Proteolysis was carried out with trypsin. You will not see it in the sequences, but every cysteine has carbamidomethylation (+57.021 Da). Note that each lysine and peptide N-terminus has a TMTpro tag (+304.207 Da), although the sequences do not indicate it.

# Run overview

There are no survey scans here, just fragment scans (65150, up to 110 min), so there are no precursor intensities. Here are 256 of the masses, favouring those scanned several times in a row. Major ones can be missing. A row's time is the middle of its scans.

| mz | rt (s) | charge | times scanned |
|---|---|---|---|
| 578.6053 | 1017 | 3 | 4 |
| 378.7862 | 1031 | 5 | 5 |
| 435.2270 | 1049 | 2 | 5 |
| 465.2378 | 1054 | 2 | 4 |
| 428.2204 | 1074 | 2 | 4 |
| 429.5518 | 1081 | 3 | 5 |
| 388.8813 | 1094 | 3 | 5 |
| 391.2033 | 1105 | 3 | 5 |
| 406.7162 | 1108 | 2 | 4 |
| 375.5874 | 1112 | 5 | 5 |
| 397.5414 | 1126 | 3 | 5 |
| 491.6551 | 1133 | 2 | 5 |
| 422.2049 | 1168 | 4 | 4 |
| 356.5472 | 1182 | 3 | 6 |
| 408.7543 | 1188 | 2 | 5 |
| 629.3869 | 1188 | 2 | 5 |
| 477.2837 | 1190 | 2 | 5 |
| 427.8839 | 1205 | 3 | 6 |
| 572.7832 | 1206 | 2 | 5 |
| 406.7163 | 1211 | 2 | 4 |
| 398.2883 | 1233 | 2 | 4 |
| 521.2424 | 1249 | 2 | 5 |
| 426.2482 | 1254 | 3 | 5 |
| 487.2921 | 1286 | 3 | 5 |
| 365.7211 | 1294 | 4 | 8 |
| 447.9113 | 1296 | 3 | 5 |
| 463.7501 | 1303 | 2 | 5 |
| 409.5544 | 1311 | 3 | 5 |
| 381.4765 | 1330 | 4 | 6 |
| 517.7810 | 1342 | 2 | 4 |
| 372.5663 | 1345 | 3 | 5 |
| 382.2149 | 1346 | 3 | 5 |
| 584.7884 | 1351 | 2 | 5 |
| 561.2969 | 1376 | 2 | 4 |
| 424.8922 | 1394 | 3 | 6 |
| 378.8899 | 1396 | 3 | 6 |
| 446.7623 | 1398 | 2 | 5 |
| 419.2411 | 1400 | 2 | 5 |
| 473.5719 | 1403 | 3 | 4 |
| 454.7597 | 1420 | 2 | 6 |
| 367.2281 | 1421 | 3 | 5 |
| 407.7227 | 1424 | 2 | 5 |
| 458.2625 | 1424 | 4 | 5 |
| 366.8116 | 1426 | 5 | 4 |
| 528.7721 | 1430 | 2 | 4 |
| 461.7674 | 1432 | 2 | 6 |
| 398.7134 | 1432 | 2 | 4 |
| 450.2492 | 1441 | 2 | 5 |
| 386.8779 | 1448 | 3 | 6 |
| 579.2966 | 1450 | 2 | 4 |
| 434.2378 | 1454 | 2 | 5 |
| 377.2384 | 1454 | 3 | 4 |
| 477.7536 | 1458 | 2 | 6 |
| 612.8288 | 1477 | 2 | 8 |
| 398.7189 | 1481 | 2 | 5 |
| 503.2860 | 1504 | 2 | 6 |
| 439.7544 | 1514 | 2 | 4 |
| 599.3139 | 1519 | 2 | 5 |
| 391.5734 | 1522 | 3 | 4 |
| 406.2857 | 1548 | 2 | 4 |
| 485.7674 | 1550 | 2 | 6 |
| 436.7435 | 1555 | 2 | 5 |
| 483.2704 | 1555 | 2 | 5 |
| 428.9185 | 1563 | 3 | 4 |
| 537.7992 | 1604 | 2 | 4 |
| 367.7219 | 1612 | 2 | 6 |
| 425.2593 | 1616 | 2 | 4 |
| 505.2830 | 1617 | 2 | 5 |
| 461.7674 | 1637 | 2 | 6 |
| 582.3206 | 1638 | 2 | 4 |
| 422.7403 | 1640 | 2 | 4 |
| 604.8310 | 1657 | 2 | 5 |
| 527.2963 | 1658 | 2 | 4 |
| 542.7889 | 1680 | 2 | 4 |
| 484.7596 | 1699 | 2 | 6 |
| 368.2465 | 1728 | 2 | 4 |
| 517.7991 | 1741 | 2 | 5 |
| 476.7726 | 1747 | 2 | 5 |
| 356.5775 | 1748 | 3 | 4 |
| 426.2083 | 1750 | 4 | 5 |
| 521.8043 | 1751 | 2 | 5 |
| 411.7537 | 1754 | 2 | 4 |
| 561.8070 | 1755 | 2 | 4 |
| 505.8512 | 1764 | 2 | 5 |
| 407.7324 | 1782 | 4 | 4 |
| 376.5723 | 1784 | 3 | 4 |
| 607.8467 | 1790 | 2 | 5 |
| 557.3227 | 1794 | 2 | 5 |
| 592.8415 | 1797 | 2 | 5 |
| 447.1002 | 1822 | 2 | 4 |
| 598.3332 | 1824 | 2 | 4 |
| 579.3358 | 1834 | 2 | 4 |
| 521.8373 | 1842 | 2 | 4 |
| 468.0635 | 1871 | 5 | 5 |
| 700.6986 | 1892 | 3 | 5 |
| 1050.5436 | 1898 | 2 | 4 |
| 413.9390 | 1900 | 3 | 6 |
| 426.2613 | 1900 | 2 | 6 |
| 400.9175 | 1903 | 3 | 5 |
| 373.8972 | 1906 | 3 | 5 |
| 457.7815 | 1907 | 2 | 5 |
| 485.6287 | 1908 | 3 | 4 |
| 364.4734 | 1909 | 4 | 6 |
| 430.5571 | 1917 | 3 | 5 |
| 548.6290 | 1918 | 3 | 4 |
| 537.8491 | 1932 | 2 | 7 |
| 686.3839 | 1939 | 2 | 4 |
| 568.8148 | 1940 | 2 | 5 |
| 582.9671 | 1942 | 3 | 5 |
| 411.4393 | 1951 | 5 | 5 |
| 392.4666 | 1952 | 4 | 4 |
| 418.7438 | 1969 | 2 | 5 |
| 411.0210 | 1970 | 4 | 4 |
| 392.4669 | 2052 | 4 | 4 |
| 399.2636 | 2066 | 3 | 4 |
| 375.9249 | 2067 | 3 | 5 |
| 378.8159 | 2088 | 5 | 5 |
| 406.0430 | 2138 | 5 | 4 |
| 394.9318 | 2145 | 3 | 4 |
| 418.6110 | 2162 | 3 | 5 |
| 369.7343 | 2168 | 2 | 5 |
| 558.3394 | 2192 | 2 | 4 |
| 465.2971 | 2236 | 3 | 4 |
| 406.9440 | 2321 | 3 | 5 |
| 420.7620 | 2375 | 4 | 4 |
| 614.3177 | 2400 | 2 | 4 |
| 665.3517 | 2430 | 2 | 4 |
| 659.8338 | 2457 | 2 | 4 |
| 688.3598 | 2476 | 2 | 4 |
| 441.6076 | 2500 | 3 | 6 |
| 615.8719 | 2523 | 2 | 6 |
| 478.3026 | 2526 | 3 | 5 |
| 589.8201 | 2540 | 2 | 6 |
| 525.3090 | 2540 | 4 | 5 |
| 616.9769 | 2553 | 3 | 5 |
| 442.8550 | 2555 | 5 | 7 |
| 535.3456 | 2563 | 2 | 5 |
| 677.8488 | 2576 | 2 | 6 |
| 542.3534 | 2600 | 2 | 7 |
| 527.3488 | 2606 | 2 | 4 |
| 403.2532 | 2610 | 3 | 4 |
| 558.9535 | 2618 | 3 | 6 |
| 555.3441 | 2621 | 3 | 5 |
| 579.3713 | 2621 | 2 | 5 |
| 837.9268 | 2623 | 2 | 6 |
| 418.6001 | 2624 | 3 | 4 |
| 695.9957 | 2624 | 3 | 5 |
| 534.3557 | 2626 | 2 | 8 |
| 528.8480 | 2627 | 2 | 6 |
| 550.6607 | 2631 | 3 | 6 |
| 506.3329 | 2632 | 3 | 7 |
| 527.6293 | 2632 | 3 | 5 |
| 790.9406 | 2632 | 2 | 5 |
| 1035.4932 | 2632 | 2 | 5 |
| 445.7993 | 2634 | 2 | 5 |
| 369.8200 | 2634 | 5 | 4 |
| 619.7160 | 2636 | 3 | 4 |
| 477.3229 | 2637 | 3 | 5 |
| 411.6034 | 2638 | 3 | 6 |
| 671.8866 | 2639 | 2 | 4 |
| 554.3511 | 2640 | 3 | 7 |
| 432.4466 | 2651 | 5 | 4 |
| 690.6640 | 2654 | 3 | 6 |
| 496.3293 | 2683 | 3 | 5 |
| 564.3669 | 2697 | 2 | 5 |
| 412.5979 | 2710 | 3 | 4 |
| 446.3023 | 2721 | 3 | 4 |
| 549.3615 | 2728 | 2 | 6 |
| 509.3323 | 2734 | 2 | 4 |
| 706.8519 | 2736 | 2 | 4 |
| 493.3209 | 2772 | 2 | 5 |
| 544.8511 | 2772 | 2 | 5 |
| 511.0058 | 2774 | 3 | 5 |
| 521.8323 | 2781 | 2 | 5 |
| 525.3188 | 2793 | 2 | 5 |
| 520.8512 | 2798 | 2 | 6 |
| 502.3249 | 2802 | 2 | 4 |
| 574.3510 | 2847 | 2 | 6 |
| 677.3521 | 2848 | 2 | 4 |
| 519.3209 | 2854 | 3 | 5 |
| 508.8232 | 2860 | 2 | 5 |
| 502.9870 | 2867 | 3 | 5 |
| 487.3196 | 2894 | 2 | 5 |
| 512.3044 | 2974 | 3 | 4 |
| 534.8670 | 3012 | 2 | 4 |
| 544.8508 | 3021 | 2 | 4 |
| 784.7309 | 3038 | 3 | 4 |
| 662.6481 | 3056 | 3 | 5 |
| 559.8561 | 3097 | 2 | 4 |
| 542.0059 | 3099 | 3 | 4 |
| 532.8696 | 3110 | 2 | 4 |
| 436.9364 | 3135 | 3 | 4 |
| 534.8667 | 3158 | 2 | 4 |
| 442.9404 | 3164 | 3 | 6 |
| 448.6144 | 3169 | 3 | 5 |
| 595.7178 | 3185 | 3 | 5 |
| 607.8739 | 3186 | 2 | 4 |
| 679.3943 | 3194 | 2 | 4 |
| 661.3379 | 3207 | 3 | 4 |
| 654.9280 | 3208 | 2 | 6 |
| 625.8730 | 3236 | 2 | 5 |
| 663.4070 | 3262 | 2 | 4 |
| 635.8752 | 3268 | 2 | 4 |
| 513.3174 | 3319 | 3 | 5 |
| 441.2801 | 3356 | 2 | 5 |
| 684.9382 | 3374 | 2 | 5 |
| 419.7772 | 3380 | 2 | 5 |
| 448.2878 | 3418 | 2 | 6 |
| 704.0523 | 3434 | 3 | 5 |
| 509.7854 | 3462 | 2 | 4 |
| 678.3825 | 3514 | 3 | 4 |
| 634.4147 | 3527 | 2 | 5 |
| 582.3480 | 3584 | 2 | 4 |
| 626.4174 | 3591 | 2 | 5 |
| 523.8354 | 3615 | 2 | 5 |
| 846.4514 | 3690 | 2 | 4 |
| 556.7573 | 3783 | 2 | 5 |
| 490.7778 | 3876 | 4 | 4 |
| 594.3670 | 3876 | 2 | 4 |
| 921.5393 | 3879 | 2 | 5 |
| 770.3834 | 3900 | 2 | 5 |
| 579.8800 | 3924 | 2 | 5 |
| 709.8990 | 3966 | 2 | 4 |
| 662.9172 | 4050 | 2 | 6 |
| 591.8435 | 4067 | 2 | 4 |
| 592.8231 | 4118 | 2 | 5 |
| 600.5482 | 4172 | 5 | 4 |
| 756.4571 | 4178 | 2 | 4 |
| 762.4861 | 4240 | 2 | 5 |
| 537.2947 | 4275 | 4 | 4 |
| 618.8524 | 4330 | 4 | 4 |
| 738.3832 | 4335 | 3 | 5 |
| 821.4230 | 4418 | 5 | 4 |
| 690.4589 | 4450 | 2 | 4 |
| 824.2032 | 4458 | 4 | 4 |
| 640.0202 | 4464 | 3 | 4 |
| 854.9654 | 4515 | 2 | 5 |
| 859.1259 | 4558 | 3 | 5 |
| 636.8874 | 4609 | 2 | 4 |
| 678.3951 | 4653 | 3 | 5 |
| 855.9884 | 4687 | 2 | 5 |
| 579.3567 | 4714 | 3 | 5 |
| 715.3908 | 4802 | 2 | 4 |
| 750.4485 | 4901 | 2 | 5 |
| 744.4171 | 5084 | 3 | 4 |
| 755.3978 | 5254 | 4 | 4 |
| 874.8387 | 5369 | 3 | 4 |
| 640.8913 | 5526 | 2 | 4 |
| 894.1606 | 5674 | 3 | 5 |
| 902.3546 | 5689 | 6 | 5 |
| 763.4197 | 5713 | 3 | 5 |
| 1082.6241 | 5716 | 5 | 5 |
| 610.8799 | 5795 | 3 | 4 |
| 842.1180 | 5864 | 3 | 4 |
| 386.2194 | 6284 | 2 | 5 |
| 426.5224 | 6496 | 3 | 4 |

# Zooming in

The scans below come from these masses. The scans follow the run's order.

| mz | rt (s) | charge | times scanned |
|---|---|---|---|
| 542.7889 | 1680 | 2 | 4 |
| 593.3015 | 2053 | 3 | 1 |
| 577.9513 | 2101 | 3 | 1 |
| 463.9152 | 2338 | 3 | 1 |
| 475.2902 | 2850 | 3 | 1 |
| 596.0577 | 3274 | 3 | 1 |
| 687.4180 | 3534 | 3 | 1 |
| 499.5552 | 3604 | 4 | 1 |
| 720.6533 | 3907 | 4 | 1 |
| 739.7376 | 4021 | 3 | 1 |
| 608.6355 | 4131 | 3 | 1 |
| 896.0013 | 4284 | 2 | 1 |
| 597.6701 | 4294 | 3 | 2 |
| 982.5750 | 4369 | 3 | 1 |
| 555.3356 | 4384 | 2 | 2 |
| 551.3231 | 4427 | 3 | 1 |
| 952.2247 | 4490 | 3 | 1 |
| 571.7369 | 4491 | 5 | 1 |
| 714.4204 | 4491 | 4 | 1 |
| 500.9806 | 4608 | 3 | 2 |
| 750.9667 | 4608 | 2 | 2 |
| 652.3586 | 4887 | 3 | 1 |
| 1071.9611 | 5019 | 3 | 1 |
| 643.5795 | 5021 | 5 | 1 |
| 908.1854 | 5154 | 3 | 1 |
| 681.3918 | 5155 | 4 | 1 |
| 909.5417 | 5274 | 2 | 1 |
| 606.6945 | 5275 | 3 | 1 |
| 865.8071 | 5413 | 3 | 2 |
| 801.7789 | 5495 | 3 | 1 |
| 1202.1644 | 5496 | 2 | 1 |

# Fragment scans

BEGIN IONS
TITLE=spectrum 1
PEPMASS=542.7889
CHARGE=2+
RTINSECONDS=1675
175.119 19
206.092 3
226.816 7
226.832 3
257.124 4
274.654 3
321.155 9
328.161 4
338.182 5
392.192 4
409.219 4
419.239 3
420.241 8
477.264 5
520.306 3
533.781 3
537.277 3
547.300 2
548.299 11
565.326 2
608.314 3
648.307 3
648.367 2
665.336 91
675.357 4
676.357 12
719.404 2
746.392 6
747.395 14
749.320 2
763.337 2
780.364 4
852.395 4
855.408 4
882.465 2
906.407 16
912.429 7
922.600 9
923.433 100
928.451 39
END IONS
Explained peaks: 175.12 = y1 +R; 338.18 = y2 +Y; 409.22 = y3 +A; 537.28 = y4 +Q; 608.31 = y5 +A; 665.34 = y6 +G; 420.24 = b1 +D; 477.26 = b2 +G; 548.30 = b3 +A; 676.36 = b4 +Q; 747.40 = b5 +A; 321.16 = y2-NH3; 392.19 = y3-NH3; 648.31 = y6-NH3; 520.31 = a3; 648.37 = a4; 719.40 = a5; 533.78 = prec-H2O++; 257.12 = internal GAQ; 328.16 = internal GAQA
Top candidate: DGAQAYR (prob. 0.99)

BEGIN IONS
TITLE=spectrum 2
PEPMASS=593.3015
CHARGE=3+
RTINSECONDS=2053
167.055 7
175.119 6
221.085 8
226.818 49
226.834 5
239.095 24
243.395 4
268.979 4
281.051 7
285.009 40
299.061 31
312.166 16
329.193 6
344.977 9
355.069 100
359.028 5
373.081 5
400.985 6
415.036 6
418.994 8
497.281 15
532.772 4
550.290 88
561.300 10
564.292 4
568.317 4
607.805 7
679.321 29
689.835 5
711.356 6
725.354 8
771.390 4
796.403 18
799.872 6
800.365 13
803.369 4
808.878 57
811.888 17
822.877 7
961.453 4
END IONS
Explained peaks: 175.12 = y1 +R; 329.19 = y3 +PG; 497.28 = y5 +PA; 568.32 = y6 +A; 796.40 = y9 +GGN; 550.29 = y11++ +FR; 607.81 = y12++ +D; 564.29 = b3 +GSD; 679.32 = b4 +D; 689.84 = b11++; 725.35 = b12++ +A; 312.17 = y3-NH3
Top candidate: GSDDFRGGNAPAPGR (prob. 0.99)

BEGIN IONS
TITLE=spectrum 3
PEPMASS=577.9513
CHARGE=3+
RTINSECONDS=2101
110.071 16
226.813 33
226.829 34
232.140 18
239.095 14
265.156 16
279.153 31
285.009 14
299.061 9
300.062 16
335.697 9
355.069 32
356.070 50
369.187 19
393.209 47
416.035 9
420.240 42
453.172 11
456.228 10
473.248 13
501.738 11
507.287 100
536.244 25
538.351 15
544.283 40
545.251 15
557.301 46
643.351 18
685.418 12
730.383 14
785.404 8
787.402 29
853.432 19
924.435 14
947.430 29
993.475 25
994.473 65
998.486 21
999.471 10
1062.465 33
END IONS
Explained peaks: 473.25 = y4; 544.28 = y5 +A; 643.35 = y6 +V; 730.38 = y7 +S; 787.40 = y8 +G; 947.43 = y9 +C; 1062.47 = y10 +D; 420.24 = b1 +D; 557.30 = b2 +H; 279.15 = b2++; 335.70 = b3++ +L; 785.40 = b4 +D; 393.21 = b4++; 501.74 = b6++ +CG; 545.25 = b7++ +S; 369.19 = y3-NH3; 536.24 = b7-H2O++; 110.07 = imm. H
Top candidate: DHLDCGSVASPNR (prob. 0.99)

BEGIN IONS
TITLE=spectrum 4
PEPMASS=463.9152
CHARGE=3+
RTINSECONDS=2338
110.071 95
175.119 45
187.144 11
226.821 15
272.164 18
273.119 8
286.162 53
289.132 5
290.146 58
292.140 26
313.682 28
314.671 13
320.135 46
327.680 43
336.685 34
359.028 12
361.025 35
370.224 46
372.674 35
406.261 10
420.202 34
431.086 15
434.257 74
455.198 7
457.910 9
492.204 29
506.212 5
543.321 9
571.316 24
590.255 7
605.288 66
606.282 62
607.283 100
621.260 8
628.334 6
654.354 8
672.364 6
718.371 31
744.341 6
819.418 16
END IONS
Explained peaks: 175.12 = y1 +R; 290.15 = y2 +D; 492.20 = y4 +SD; 605.29 = y5 +L; 718.37 = y6 +I; 819.42 = y7 +T; 434.26 = b1 +E; 571.32 = b2 +H; 286.16 = b2++; 672.36 = b3 +T; 336.69 = b3++; 273.12 = y2-NH3; 654.35 = b3-H2O; 327.68 = b3-H2O++; 406.26 = a1; 543.32 = a2; 457.91 = prec-H2O+++; 110.07 = imm. H
Top candidate: EHTILSDDR (prob. 0.99)

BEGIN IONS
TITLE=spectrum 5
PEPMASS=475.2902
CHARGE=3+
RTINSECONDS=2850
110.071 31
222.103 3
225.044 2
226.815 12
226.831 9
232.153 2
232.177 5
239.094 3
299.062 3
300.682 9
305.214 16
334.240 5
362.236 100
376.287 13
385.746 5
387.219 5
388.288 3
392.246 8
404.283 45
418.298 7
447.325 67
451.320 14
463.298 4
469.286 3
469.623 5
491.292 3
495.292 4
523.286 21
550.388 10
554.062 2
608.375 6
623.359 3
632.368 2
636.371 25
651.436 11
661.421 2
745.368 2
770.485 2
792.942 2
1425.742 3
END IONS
Explained peaks: 451.32 = y1 +K; 550.39 = y2 +V; 651.44 = y3 +T; 392.25 = b1 +S; 523.29 = b2 +M; 636.37 = b3 +I; 387.22 = b4++ +H; 770.49 = y4-H2O; 385.75 = y4-H2O++; 495.29 = a2; 608.38 = a3; 469.29 = prec-H2O+++; 110.07 = imm. H; 305.21 = whole tag; 469.62 = prec-H2O+++ iso1
Top candidate: SMIHTVK (prob. 0.99)

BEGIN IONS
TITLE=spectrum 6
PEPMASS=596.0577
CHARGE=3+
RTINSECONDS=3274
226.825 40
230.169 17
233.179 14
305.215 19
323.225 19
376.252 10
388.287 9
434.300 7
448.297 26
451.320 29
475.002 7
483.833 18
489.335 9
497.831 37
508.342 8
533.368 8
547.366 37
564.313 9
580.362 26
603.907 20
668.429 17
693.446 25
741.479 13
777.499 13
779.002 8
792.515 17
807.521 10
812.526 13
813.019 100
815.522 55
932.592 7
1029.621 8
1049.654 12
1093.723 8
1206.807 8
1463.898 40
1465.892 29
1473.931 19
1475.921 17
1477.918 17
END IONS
Explained peaks: 451.32 = y1 +K; 580.36 = y2 +E; 693.45 = y3 +I; 792.52 = y4 +V; 1049.65 = y7 +GTV; 448.30 = b3++ +KGT; 497.83 = b4++ +V; 1093.72 = b5 +V; 547.37 = b5++; 1206.81 = b6 +I; 603.91 = b6++; 668.43 = b7++ +E; 305.22 = whole tag
Top candidate: KGTVVIEK (prob. 0.99)

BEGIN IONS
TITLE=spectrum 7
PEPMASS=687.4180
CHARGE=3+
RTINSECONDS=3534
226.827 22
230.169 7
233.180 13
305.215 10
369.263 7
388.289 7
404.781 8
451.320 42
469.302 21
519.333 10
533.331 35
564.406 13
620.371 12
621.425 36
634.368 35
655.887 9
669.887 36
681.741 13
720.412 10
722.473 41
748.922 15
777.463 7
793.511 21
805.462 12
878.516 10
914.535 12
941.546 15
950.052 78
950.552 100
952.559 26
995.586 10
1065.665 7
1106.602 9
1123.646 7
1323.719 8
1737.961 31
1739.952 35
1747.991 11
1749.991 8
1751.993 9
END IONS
Explained peaks: no ion series assigned
Top candidate: none found

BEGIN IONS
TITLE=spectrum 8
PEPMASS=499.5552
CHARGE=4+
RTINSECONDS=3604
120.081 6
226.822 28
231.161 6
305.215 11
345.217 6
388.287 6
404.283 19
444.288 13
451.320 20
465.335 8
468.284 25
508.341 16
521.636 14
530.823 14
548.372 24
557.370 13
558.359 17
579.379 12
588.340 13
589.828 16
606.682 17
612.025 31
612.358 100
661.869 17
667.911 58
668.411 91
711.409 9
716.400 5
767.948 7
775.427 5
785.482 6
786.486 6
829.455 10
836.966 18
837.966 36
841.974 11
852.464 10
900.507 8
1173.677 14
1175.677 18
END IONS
Explained peaks: 451.32 = y1 +K; 548.37 = y2 +P; 530.82 = y6++; 1175.68 = y7 +D; 588.34 = y7++; 661.87 = y8++ +F; 711.41 = y9++ +V; 767.95 = y10++ +L; 231.16 = b1++ +R; 468.28 = b5++; 589.83 = b7++ +EN; 557.37 = b2-NH3; 120.08 = imm. F; 305.22 = whole tag
Top candidate: RLVFDENLRPK (prob. 0.99)

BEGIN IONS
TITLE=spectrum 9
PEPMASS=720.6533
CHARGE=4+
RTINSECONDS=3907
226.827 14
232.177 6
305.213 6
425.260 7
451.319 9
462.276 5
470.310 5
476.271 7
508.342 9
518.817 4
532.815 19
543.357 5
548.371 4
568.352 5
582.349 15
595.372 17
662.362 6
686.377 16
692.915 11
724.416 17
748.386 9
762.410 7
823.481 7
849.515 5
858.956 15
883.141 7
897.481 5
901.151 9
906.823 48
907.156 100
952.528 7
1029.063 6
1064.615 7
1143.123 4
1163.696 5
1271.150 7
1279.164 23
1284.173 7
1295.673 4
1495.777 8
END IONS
Explained peaks: 451.32 = y1 +K; 508.34 = y2 +G; 595.37 = y3 +S; 724.42 = y4 +E; 823.48 = y5 +V; 952.53 = y6 +E; 692.92 = y7++ +K; 462.28 = y7+++; 858.96 = y10++ +CGD; 476.27 = b5++; 1064.62 = b6 +L; 532.82 = b6++; 1163.70 = b7 +V; 582.35 = b7++; 662.36 = b8++ +C; 1495.78 = b10 +GD; 748.39 = b10++; 1029.06 = b12++ +KE; 686.38 = b12+++; 1143.12 = b14++ +VE; 762.41 = b14+++; 543.36 = b2-NH3; 305.21 = whole tag
Top candidate: RVPYMLVCGDKEVESGK (prob. 0.99)

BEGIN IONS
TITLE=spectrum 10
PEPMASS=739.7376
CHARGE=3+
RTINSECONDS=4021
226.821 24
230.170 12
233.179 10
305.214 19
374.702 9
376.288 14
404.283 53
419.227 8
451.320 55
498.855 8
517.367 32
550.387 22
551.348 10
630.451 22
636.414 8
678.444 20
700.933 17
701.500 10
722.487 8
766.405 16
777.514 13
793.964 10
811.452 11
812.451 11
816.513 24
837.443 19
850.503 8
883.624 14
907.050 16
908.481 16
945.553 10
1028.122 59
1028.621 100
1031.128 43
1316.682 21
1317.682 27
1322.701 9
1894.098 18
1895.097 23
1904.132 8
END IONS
Explained peaks: 451.32 = y1 +K; 550.39 = y2 +V; 678.44 = y3 +Q; 777.51 = y4 +V; 766.41 = b5; 837.44 = b6 +A; 908.48 = b7 +A; 305.21 = whole tag
Top candidate: TMASAAAGSNSWVQVK isolated at M+1 (prob. 0.90)

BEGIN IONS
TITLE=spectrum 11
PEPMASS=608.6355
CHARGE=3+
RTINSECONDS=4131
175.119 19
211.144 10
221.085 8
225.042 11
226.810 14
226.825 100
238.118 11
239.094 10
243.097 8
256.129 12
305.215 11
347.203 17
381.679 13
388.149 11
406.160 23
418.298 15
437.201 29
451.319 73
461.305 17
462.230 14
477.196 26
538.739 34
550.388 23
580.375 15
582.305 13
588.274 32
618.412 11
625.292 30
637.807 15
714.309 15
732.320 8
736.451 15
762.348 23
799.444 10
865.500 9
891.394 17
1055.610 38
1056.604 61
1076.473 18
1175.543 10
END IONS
Explained peaks: no ion series assigned
Top candidate: none found

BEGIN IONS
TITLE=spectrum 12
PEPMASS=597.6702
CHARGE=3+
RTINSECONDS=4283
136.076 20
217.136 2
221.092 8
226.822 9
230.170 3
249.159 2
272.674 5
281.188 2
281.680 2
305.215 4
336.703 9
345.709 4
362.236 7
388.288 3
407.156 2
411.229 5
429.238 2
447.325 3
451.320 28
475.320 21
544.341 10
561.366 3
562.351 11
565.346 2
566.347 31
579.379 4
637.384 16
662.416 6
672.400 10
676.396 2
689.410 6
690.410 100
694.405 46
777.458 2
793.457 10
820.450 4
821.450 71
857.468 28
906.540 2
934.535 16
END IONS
Explained peaks: 451.32 = y1 +K; 566.35 = y2 +D; 637.38 = y3 +A; 694.41 = y4 +G; 857.47 = y5 +Y; 429.24 = y5++; 362.24 = b1 +G; 475.32 = b2 +I; 562.35 = b3 +S; 690.41 = b4 +Q; 821.45 = b5 +M; 934.54 = b6 +I; 676.40 = y4-H2O; 544.34 = b3-H2O; 672.40 = b4-H2O; 447.33 = a2; 662.42 = a4; 793.46 = a5; 906.54 = a6; 221.09 = internal YG; 407.16 = internal YGAD; 136.08 = imm. Y; 305.22 = whole tag
Top candidate: GISQMIYGADK (prob. 0.99)

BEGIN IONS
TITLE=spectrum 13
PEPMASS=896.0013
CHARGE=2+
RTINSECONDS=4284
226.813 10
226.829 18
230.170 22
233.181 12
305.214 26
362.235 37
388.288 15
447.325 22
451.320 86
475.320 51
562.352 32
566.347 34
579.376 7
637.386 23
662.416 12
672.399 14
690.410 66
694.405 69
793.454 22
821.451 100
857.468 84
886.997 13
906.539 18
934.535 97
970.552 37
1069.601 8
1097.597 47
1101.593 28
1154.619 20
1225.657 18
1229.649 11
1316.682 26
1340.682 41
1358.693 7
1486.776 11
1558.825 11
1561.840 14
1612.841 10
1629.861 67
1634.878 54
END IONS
Same neutral mass as scan 12, in a different charge state and at about the same time. The peaks in common include scan 12's b4, b5, b6, y1, y2, y3, y4 and y5.
Explained peaks: 451.32 = y1 +K; 566.35 = y2 +D; 637.39 = y3 +A; 694.41 = y4 +G; 857.47 = y5 +Y; 970.55 = y6 +I; 1101.59 = y7 +M; 1229.65 = y8 +Q; 1316.68 = y9 +S; 362.24 = b1 +G; 475.32 = b2 +I; 562.35 = b3 +S; 690.41 = b4 +Q; 821.45 = b5 +M; 934.54 = b6 +I; 1097.60 = b7 +Y; 1154.62 = b8 +G; 1225.66 = b9 +A; 1340.68 = b10 +D; 672.40 = b4-H2O; 447.33 = a2; 662.42 = a4; 793.45 = a5; 906.54 = a6; 1069.60 = a7; 887.00 = prec-H2O++; 305.21 = whole tag
Top candidate: GISQMIYGADK (prob. 0.99)

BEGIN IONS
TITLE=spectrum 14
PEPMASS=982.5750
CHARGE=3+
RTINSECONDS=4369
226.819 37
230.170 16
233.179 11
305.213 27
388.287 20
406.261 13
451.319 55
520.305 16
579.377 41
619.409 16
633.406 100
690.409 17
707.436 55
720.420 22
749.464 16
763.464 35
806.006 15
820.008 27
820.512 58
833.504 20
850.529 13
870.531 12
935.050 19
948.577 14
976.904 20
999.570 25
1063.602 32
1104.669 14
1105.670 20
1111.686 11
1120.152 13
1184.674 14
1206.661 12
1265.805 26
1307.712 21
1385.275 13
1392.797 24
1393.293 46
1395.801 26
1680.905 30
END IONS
Explained peaks: 451.32 = y1 +K; 579.38 = y2 +Q; 707.44 = y3 +Q; 820.51 = y4 +I; 948.58 = y5 +Q; 1206.66 = y7 +EE; 1307.71 = y8 +T; 1680.91 = y11 +PYL; 406.26 = b1 +T; 520.31 = b2 +N; 720.42 = b4 +LS; 833.50 = b5 +L; 1265.81 = b6 +K; 633.41 = b6++; 763.46 = b8++ +PY; 820.01 = b9++ +L; 870.53 = b10++ +T; 935.05 = b11++ +E; 999.57 = b12++ +E; 1063.60 = b13++ +Q; 1120.15 = b14++ +I; 690.41 = y3-NH3; 976.90 = prec-NH3+++; 305.21 = whole tag
Top candidate: TNLSLKPYLTEEQIQQK (prob. 0.50); else TNLSLKPYITEEQIQQK (prob. 0.50)
The sequence fits with Ile and with Leu.

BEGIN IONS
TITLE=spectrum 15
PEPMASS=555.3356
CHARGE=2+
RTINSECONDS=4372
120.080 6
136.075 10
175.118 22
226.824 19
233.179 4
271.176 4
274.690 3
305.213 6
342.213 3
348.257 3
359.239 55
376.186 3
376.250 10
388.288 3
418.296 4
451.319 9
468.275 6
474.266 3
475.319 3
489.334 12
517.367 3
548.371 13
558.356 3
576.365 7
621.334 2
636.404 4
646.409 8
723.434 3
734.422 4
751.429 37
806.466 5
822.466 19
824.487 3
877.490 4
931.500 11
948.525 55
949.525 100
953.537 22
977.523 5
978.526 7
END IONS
Explained peaks: 175.12 = y1 +R; 359.24 = y3 +AI; 474.27 = y4 +D; 621.33 = y5 +F; 734.42 = y6 +L; 376.25 = b1 +A; 489.33 = b2 +L; 636.40 = b3 +F; 751.43 = b4 +D; 822.47 = b5 +A; 271.18 = y2-NH3; 342.21 = y3-NH3; 348.26 = a1; 723.43 = a4; 376.19 = internal LFD; 120.08 = imm. F; 305.21 = whole tag
Top candidate: ALFDAIR (prob. 0.99)

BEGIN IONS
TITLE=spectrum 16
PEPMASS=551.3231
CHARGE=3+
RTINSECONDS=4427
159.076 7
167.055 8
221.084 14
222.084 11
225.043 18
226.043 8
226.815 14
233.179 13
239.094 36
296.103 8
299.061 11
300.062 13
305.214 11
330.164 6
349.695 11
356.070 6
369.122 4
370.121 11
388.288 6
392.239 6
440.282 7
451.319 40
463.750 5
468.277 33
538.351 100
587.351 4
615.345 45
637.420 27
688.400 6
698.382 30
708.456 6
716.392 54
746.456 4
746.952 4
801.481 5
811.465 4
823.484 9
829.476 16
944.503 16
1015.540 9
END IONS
Explained peaks: 451.32 = y1 +K; 538.35 = y2 +S; 637.42 = y3 +V; 708.46 = y4 +A; 823.48 = y5 +N(deam); 468.28 = b1 +Y; 615.35 = b2 +F; 716.39 = b3 +T; 829.48 = b4 +L; 944.50 = b5 +N(deam); 1015.54 = b6 +A; 698.38 = b3-H2O; 811.47 = b4-H2O; 440.28 = a1; 587.35 = a2; 688.40 = a3; 801.48 = a4; 330.16 = internal TLN(deam); 305.21 = whole tag
Top candidate: YFTLN(deam)AVSK (prob. 0.99)

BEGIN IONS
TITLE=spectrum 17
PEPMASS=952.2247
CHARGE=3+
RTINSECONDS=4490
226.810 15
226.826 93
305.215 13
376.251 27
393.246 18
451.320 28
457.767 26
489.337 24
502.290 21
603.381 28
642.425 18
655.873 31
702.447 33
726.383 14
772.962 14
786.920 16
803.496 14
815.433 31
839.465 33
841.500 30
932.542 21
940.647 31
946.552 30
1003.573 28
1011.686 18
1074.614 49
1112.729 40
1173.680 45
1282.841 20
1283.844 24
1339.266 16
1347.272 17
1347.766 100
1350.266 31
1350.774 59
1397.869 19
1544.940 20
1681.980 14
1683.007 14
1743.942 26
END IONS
Explained peaks: 451.32 = y1 +K; 940.65 = y3 +GK; 1011.69 = y4 +A; 1112.73 = y5 +T; 1282.84 = y7 +GI; 1397.87 = y8 +D; 1544.94 = y9 +F; 772.96 = y9++; 1681.98 = y10 +H; 841.50 = y10++; 376.25 = b1 +A; 489.34 = b2 +L; 603.38 = b3 +N; 702.45 = b4 +V; 803.50 = b5 +T; 932.54 = b6 +E; 1003.57 = b7 +A; 1074.61 = b8 +A; 1173.68 = b9 +V; 655.87 = b10++ +H; 786.92 = b12++ +FD; 815.43 = b13++ +G; 946.55 = prec-NH3+++; 305.22 = whole tag; 1283.84 = y7 iso1
Top candidate: ALNVTEAAVHFDGITAGKK (prob. 0.99)

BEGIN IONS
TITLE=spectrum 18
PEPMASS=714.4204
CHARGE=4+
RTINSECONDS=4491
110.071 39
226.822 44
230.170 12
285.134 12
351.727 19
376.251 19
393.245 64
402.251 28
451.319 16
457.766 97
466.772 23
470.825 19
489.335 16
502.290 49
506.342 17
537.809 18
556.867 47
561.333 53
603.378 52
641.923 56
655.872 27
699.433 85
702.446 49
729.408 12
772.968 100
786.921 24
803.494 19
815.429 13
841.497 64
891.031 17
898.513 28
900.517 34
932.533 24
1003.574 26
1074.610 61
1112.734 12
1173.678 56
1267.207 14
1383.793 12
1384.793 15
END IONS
The same neutral mass as scan 17, in a different charge state and at about the same time. Recurring here: scan 17's b9, b10++, b12++, b13++, y1, y5, y9++ and y10++.
Explained peaks: 451.32 = y1 +K; 470.83 = y3++ +GK; 506.34 = y4++ +A; 1112.73 = y5 +T; 556.87 = y5++; 641.92 = y7++ +GI; 699.43 = y8++ +D; 772.97 = y9++ +F; 841.50 = y10++ +H; 561.33 = y10+++; 891.03 = y11++ +V; 376.25 = b1 +A; 489.34 = b2 +L; 603.38 = b3 +N; 702.45 = b4 +V; 803.49 = b5 +T; 932.53 = b6 +E; 1003.57 = b7 +A; 1074.61 = b8 +A; 1173.68 = b9 +V; 655.87 = b10++ +H; 729.41 = b11++ +F; 786.92 = b12++ +D; 815.43 = b13++ +G; 285.13 = internal HF; 110.07 = imm. H
Top candidate: ALNVTEAAVHFDGITAGKK (prob. 0.99)

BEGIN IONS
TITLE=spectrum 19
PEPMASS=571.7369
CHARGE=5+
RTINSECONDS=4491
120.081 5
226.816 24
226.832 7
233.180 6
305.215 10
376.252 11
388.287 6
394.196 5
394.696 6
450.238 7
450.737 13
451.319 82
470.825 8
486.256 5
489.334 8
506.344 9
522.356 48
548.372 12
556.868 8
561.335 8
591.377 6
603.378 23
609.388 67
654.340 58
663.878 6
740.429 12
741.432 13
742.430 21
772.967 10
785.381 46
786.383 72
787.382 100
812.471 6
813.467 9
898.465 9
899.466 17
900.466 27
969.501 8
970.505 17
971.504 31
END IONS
The same neutral mass as scan 17, in a different charge state and at about the same time. Recurring here: that scan's b1, b2, b3, y1 and y9++.
Explained peaks: 451.32 = y1 +K; 470.83 = y3++ +GK; 506.34 = y4++ +A; 556.87 = y5++ +T; 772.97 = y9++; 561.34 = y10+++ +H; 376.25 = b1 +A; 489.33 = b2 +L; 603.38 = b3 +N; 120.08 = imm. F; 305.22 = whole tag
Top candidate: ALNVTEAAVHFDGITAGKK (prob. 0.99)
Apparently also in the isolation window: YADMLAMSAK [z=3] - 522.36 = y2; 609.39 = y3; 654.34 = b3; 740.43 = y4; 785.38 = b4; 898.47 = b5; 969.50 = b6

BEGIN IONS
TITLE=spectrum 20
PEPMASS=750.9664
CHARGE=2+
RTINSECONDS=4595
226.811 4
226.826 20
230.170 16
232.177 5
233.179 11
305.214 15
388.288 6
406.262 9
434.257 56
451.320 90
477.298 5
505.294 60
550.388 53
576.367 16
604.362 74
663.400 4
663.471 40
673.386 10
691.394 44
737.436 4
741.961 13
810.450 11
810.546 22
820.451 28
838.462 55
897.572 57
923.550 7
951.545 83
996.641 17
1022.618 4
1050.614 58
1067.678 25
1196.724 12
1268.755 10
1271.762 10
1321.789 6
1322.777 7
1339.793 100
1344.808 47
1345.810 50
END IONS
Explained peaks: 451.32 = y1 +K; 550.39 = y2 +V; 663.47 = y3 +L; 810.55 = y4 +F; 897.57 = y5 +S; 996.64 = y6 +V; 1067.68 = y7 +A; 434.26 = b1 +E; 505.29 = b2 +A; 604.36 = b3 +V; 691.39 = b4 +S; 838.46 = b5 +F; 951.55 = b6 +L; 1050.61 = b7 +V; 673.39 = b4-H2O; 820.45 = b5-H2O; 406.26 = a1; 477.30 = a2; 576.37 = a3; 663.40 = a4; 923.55 = a6; 1022.62 = a7; 741.96 = prec-H2O++; 305.21 = whole tag
Top candidate: EAVSFLVK (prob. 0.99)

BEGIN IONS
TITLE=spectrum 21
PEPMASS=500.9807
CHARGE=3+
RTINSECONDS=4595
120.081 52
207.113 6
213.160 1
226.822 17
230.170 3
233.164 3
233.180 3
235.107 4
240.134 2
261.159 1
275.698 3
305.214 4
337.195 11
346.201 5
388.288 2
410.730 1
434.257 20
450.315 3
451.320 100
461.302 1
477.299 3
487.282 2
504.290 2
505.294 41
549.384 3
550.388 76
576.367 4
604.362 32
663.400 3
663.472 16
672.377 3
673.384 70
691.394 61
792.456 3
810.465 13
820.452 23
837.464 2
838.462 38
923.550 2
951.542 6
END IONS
Same neutral mass as scan 20, at another charge and at about the same time. Shared peaks include that scan's b2, b3, b4, b5, b6, y1, y2 and y3.
Explained peaks: 451.32 = y1 +K; 550.39 = y2 +V; 275.70 = y2++; 663.47 = y3 +L; 434.26 = b1 +E; 505.29 = b2 +A; 604.36 = b3 +V; 691.39 = b4 +S; 838.46 = b5 +F; 951.54 = b6 +L; 487.28 = b2-H2O; 673.38 = b4-H2O; 820.45 = b5-H2O; 477.30 = a2; 576.37 = a3; 663.40 = a4; 810.47 = a5; 923.55 = a6; 207.11 = internal SF-CO; 213.16 = internal LV; 233.16 = internal FL-CO; 235.11 = internal SF; 261.16 = internal FL; 120.08 = imm. F; 305.21 = whole tag
Top candidate: EAVSFLVK (prob. 0.99)

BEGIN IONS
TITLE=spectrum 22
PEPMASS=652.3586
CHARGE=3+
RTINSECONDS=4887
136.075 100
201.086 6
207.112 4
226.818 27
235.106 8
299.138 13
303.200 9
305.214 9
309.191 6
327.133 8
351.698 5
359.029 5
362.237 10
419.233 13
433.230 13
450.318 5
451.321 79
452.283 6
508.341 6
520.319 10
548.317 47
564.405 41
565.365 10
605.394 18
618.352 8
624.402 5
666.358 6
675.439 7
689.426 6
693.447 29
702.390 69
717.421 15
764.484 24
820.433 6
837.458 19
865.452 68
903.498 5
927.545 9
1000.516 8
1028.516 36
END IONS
Explained peaks: 451.32 = y1 +K; 564.41 = y2 +L; 693.45 = y3 +E; 764.48 = y4 +A; 927.55 = y5 +Y; 362.24 = b1 +G; 548.32 = b2 +W; 702.39 = b4 +PG; 865.45 = b5 +Y; 1028.52 = b6 +Y; 675.44 = y3-H2O; 520.32 = a2; 837.46 = a5; 1000.52 = a6; 201.09 = internal AE; 207.11 = internal YA-CO; 235.11 = internal YA; 299.14 = internal YY-CO; 327.13 = internal YY; 136.08 = imm. Y; 305.21 = whole tag
Top candidate: GWPGYYYAELK (prob. 0.99)

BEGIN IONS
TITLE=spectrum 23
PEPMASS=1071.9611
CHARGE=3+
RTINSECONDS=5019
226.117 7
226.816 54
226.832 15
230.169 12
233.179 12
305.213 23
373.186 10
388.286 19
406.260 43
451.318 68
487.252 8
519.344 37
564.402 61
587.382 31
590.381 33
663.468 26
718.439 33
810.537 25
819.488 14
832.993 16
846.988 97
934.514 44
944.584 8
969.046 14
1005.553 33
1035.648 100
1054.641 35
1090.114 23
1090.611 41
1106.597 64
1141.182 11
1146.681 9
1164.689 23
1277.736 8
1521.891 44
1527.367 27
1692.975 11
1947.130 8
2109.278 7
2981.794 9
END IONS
Explained peaks: 451.32 = y1 +K; 564.40 = y2 +L; 663.47 = y3 +V; 810.54 = y4 +F; 1035.65 = y6 +PQ; 1164.69 = y7 +E; 1521.89 = y10 +PFI; 1054.64 = y13++ +PGK; 406.26 = b1 +T; 519.34 = b2 +I; 590.38 = b3 +A; 718.44 = b4 +Q; 819.49 = b5 +T; 934.51 = b6 +D; 1005.55 = b7 +A; 1106.60 = b8 +T; 1692.98 = b11 +PGK; 846.99 = b11++; 969.05 = b13++ +PF; 1090.11 = b15++ +IE; 1146.68 = y7-H2O; 226.12 = internal PQ; 373.19 = internal PQF; 487.25 = internal PFIE; 587.38 = internal PGK; 944.58 = internal PGKPFI; 305.21 = whole tag; 1090.61 = b15++ iso1
Top candidate: TIAQTDATPGKPFIEPQFVLK (prob. 0.99)

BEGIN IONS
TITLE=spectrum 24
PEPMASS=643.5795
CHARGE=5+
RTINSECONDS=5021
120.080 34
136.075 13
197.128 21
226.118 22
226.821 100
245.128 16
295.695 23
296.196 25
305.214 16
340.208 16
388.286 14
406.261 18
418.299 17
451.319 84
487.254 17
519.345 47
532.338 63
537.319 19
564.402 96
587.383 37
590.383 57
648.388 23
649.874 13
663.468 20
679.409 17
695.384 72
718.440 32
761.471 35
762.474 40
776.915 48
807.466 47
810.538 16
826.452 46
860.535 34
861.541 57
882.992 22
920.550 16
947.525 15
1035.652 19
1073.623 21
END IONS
Same neutral mass as scan 23, at another charge and at about the same time. Shared peaks include that scan's b2, b3, b4, y1, y2, y3, y4 and y6.
Explained peaks: 451.32 = y1 +K; 564.40 = y2 +L; 663.47 = y3 +V; 810.54 = y4 +F; 1035.65 = y6 +PQ; 406.26 = b1 +T; 519.35 = b2 +I; 590.38 = b3 +A; 718.44 = b4 +Q; 487.25 = internal PFIE; 587.38 = internal PGK; 120.08 = imm. F; 305.21 = whole tag
Top candidate: TIAQTDATPGKPFIEPQFVLK (prob. 0.90)

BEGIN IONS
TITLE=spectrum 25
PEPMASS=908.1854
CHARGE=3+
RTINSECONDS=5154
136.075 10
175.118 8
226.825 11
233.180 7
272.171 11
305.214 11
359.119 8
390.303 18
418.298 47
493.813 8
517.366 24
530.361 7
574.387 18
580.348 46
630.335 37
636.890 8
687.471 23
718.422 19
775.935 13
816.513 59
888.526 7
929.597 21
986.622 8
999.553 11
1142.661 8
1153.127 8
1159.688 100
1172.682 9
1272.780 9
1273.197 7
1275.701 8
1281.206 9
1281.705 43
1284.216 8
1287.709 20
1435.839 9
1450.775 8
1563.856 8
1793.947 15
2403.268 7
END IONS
Explained peaks: 175.12 = y1 +R; 272.17 = y2 +P; 630.34 = y5 +PFN; 1159.69 = y7 +PK; 580.35 = y7++; 1272.78 = y8 +I; 636.89 = y8++; 1435.84 = y9 +Y; 718.42 = y9++; 775.94 = y10++ +D; 1793.95 = y13 +GAD; 1153.13 = y18++; 418.30 = b1 +I; 517.37 = b2 +V; 574.39 = b3 +G; 687.47 = b4 +L; 816.51 = b5 +E; 929.60 = b6 +I; 986.62 = b7 +G; 1172.68 = b9 +AD; 1287.71 = b10 +D; 1450.78 = b11 +Y; 1563.86 = b12 +I; 1142.66 = y7-NH3; 390.30 = a1; 359.12 = internal GADD; 530.36 = internal PK; 888.53 = internal PKPFN; 136.08 = imm. Y; 305.21 = whole tag
Top candidate: IVGLEIGADDYIPKPFNPR (prob. 0.99)

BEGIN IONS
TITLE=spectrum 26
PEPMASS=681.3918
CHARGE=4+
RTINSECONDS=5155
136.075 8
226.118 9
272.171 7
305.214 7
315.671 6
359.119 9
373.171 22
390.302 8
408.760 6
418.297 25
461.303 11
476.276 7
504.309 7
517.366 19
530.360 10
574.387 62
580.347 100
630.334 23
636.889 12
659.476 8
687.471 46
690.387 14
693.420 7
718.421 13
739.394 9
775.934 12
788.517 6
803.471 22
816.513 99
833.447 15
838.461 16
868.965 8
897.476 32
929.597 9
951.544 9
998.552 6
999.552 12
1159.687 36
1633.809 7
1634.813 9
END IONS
The same neutral mass as scan 25, at another charge and at about the same time. The peaks in common include scan 25's b6, y2, y5, y7, y7++, y8++, y9++ and y10++.
Explained peaks: 272.17 = y2 +PR; 630.33 = y5 +PFN; 315.67 = y5++; 1159.69 = y7 +PK; 580.35 = y7++; 636.89 = y8++ +I; 718.42 = y9++ +Y; 775.93 = y10++ +D; 833.45 = y11++ +D; 868.97 = y12++ +A; 897.48 = y13++ +G; 418.30 = b1 +I; 517.37 = b2 +V; 574.39 = b3 +G; 687.47 = b4 +L; 816.51 = b5 +E; 929.60 = b6 +I; 390.30 = a1; 659.48 = a4; 788.52 = a5; 359.12 = internal GADD; 530.36 = internal PK; 136.08 = imm. Y; 305.21 = whole tag
Top candidate: IVGLEIGADDYIPKPFNPR (prob. 0.99)
Apparently also in the isolation window: GAAWLWPQE [z=2] - 373.17 = y3; 504.31 = b3; 690.39 = b4; 803.47 = b5

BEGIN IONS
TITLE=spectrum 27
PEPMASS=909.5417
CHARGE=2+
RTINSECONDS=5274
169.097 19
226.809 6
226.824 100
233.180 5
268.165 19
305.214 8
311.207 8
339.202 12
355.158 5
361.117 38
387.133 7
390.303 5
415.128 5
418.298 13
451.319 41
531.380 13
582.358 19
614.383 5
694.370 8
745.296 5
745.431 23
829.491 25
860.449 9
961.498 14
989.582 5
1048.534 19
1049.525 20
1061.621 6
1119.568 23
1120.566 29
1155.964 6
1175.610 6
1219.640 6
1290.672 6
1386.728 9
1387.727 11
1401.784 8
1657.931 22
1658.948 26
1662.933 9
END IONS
Explained peaks: 829.49 = y7; 418.30 = b1 +L; 531.38 = b2 +L; 989.58 = b6; 390.30 = a1; 305.21 = whole tag
Top candidate: LLIETDAPYLLPR (prob. 0.90)

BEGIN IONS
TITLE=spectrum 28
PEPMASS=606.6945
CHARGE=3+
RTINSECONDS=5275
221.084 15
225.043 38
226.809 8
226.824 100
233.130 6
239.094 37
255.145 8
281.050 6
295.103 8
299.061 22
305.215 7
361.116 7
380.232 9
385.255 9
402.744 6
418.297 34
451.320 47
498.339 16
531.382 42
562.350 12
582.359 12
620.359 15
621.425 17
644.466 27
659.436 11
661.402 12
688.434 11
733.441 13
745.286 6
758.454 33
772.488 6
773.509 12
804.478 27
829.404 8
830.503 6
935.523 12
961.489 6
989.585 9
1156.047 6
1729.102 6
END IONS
Same neutral mass as scan 27, at another charge and at about the same time. Recurring here: scan 27's b1, b2 and b6.
Explained peaks: 385.26 = y3 +LPR; 498.34 = y4 +L; 661.40 = y5 +Y; 758.45 = y6 +P; 418.30 = b1 +L; 531.38 = b2 +L; 644.47 = b3 +I; 773.51 = b4 +E; 989.59 = b6 +TD; 255.15 = y2-NH3; 305.22 = whole tag
Top candidate: LLIETDAPYLLPR (prob. 0.99)

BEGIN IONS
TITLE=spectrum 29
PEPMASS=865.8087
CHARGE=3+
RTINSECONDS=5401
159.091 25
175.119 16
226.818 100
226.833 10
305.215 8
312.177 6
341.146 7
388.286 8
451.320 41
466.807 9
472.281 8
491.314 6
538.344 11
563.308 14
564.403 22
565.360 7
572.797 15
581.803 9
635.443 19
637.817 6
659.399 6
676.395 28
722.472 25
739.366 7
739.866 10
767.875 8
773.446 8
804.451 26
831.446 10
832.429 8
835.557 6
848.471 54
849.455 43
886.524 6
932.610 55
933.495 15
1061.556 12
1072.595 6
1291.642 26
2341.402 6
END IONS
Explained peaks: 451.32 = y1 +K; 564.40 = y2 +L; 635.44 = y3 +A; 722.47 = y4 +S; 835.56 = y5 +L; 932.61 = y6 +P; 466.81 = y6++; 563.31 = b4; 676.40 = b5 +I; 804.45 = b6 +Q; 933.50 = b7 +E; 1061.56 = b8 +Q; 1291.64 = b10 +TE; 159.09 = imm. W; 305.22 = whole tag
Top candidate: GGGSIQEQTEWWPLSALK (prob. 0.99)

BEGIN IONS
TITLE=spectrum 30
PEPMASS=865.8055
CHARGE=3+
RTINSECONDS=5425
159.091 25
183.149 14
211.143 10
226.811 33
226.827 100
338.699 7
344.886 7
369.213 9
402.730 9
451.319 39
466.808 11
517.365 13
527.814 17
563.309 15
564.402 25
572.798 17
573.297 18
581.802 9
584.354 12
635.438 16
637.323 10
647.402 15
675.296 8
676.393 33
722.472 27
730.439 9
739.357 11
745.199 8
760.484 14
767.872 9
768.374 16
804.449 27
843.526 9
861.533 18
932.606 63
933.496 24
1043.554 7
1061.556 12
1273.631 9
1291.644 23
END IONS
The same precursor as scan 29 and at about the same time. Recurring here: scan 29's b8, b10, y1, y2, y3, y4, y6 and y6++.
Explained peaks: 451.32 = y1 +K; 564.40 = y2 +L; 635.44 = y3 +A; 722.47 = y4 +S; 932.61 = y6 +PL; 466.81 = y6++; 563.31 = b4; 676.39 = b5 +I; 804.45 = b6 +Q; 933.50 = b7 +E; 1061.56 = b8 +Q; 1291.64 = b10 +TE; 1273.63 = b10-H2O; 183.15 = internal PL-CO; 211.14 = internal PL; 369.21 = internal PLSA; 159.09 = imm. W
Top candidate: GGGSIQEQTEWWPLSALK (prob. 0.99)

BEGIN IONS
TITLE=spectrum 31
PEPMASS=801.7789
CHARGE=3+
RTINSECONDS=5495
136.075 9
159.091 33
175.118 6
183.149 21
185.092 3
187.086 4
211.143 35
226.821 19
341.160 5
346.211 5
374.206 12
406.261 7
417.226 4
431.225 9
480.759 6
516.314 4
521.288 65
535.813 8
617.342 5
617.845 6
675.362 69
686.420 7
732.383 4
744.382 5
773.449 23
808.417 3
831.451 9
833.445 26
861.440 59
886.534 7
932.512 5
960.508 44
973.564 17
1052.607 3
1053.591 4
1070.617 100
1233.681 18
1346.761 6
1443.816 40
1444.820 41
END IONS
Explained peaks: 175.12 = y1 +R; 516.31 = y4 +LVE; 686.42 = y6 +GL; 773.45 = y7 +S; 886.53 = y8 +I; 973.56 = y9 +S; 1070.62 = y10 +P; 535.81 = y10++; 1233.68 = y11 +Y; 617.34 = y11++; 1346.76 = y12 +L; 1443.82 = y13 +P; 406.26 = b1 +T; 521.29 = b2 +D; 675.36 = b4 +PG; 861.44 = b5 +W; 960.51 = b6 +V; 1052.61 = y10-H2O; 1053.59 = y10-NH3; 833.45 = a5; 932.51 = a6; 183.15 = internal PL-CO; 185.09 = internal PS; 211.14 = internal PL; 341.16 = internal PGW; 374.21 = internal PLY; 136.08 = imm. Y; 159.09 = imm. W; 617.85 = y11++ iso1; 1444.82 = y13 iso1
Top candidate: TDPGWVPLYPSISGLLVER (prob. 0.99)

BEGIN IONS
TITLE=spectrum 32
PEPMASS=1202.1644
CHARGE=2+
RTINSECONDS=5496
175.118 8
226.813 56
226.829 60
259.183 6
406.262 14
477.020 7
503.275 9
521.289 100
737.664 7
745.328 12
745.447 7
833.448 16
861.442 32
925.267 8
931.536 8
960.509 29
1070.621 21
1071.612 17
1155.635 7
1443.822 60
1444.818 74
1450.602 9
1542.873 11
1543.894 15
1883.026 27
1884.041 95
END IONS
Same neutral mass as scan 31, in a different charge state and at about the same time. The peaks in common include scan 31's b1, b2, b5, b6, y1, y10 and y13.
Explained peaks: 175.12 = y1 +R; 1070.62 = y10; 1443.82 = y13 +PLY; 1542.87 = y14 +V; 1883.03 = y17 +PGW; 406.26 = b1 +T; 521.29 = b2 +D; 861.44 = b5 +PGW; 960.51 = b6 +V; 503.28 = b2-H2O; 833.45 = a5; 1444.82 = y13 iso1
Top candidate: TDPGWVPLYPSISGLLVER (prob. 0.90)

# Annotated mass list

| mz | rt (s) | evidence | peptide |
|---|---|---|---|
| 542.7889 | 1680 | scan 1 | DGAQAYR |
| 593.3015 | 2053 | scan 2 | GSDDFRGGNAPAPGR |
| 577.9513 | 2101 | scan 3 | DHLDCGSVASPNR |
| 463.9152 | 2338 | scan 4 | EHTILSDDR |
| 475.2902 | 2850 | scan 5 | SMIHTVK |
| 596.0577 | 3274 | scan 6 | KGTVVIEK |
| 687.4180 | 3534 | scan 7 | unlabelled |
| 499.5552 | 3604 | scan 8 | RLVFDENLRPK |
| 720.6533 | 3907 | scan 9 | RVPYMLVCGDKEVESGK |
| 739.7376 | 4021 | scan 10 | TMASAAAGSNSWVQVK isolated at M+1 |
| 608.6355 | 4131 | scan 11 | unlabelled |
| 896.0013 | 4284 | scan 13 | GISQMIYGADK |
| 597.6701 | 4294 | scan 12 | GISQMIYGADK |
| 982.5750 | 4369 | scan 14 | TNLSLKPYLTEEQIQQK (I or L uncertain) |
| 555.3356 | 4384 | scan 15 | ALFDAIR |
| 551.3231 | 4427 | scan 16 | YFTLN(deam)AVSK |
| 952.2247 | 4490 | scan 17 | ALNVTEAAVHFDGITAGKK |
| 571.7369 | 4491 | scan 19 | ALNVTEAAVHFDGITAGKK |
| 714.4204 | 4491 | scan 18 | ALNVTEAAVHFDGITAGKK |
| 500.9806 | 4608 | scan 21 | EAVSFLVK |
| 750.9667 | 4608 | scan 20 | EAVSFLVK |
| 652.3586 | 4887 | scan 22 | GWPGYYYAELK |
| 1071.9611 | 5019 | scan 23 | TIAQTDATPGKPFIEPQFVLK |
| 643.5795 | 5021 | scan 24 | TIAQTDATPGKPFIEPQFVLK |
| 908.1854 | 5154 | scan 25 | IVGLEIGADDYIPKPFNPR |
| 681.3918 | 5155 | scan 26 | IVGLEIGADDYIPKPFNPR |
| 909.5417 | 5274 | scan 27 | LLIETDAPYLLPR |
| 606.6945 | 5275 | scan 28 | LLIETDAPYLLPR |
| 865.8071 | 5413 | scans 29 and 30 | GGGSIQEQTEWWPLSALK |
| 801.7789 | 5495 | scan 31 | TDPGWVPLYPSISGLLVER |
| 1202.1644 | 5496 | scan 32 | TDPGWVPLYPSISGLLVER |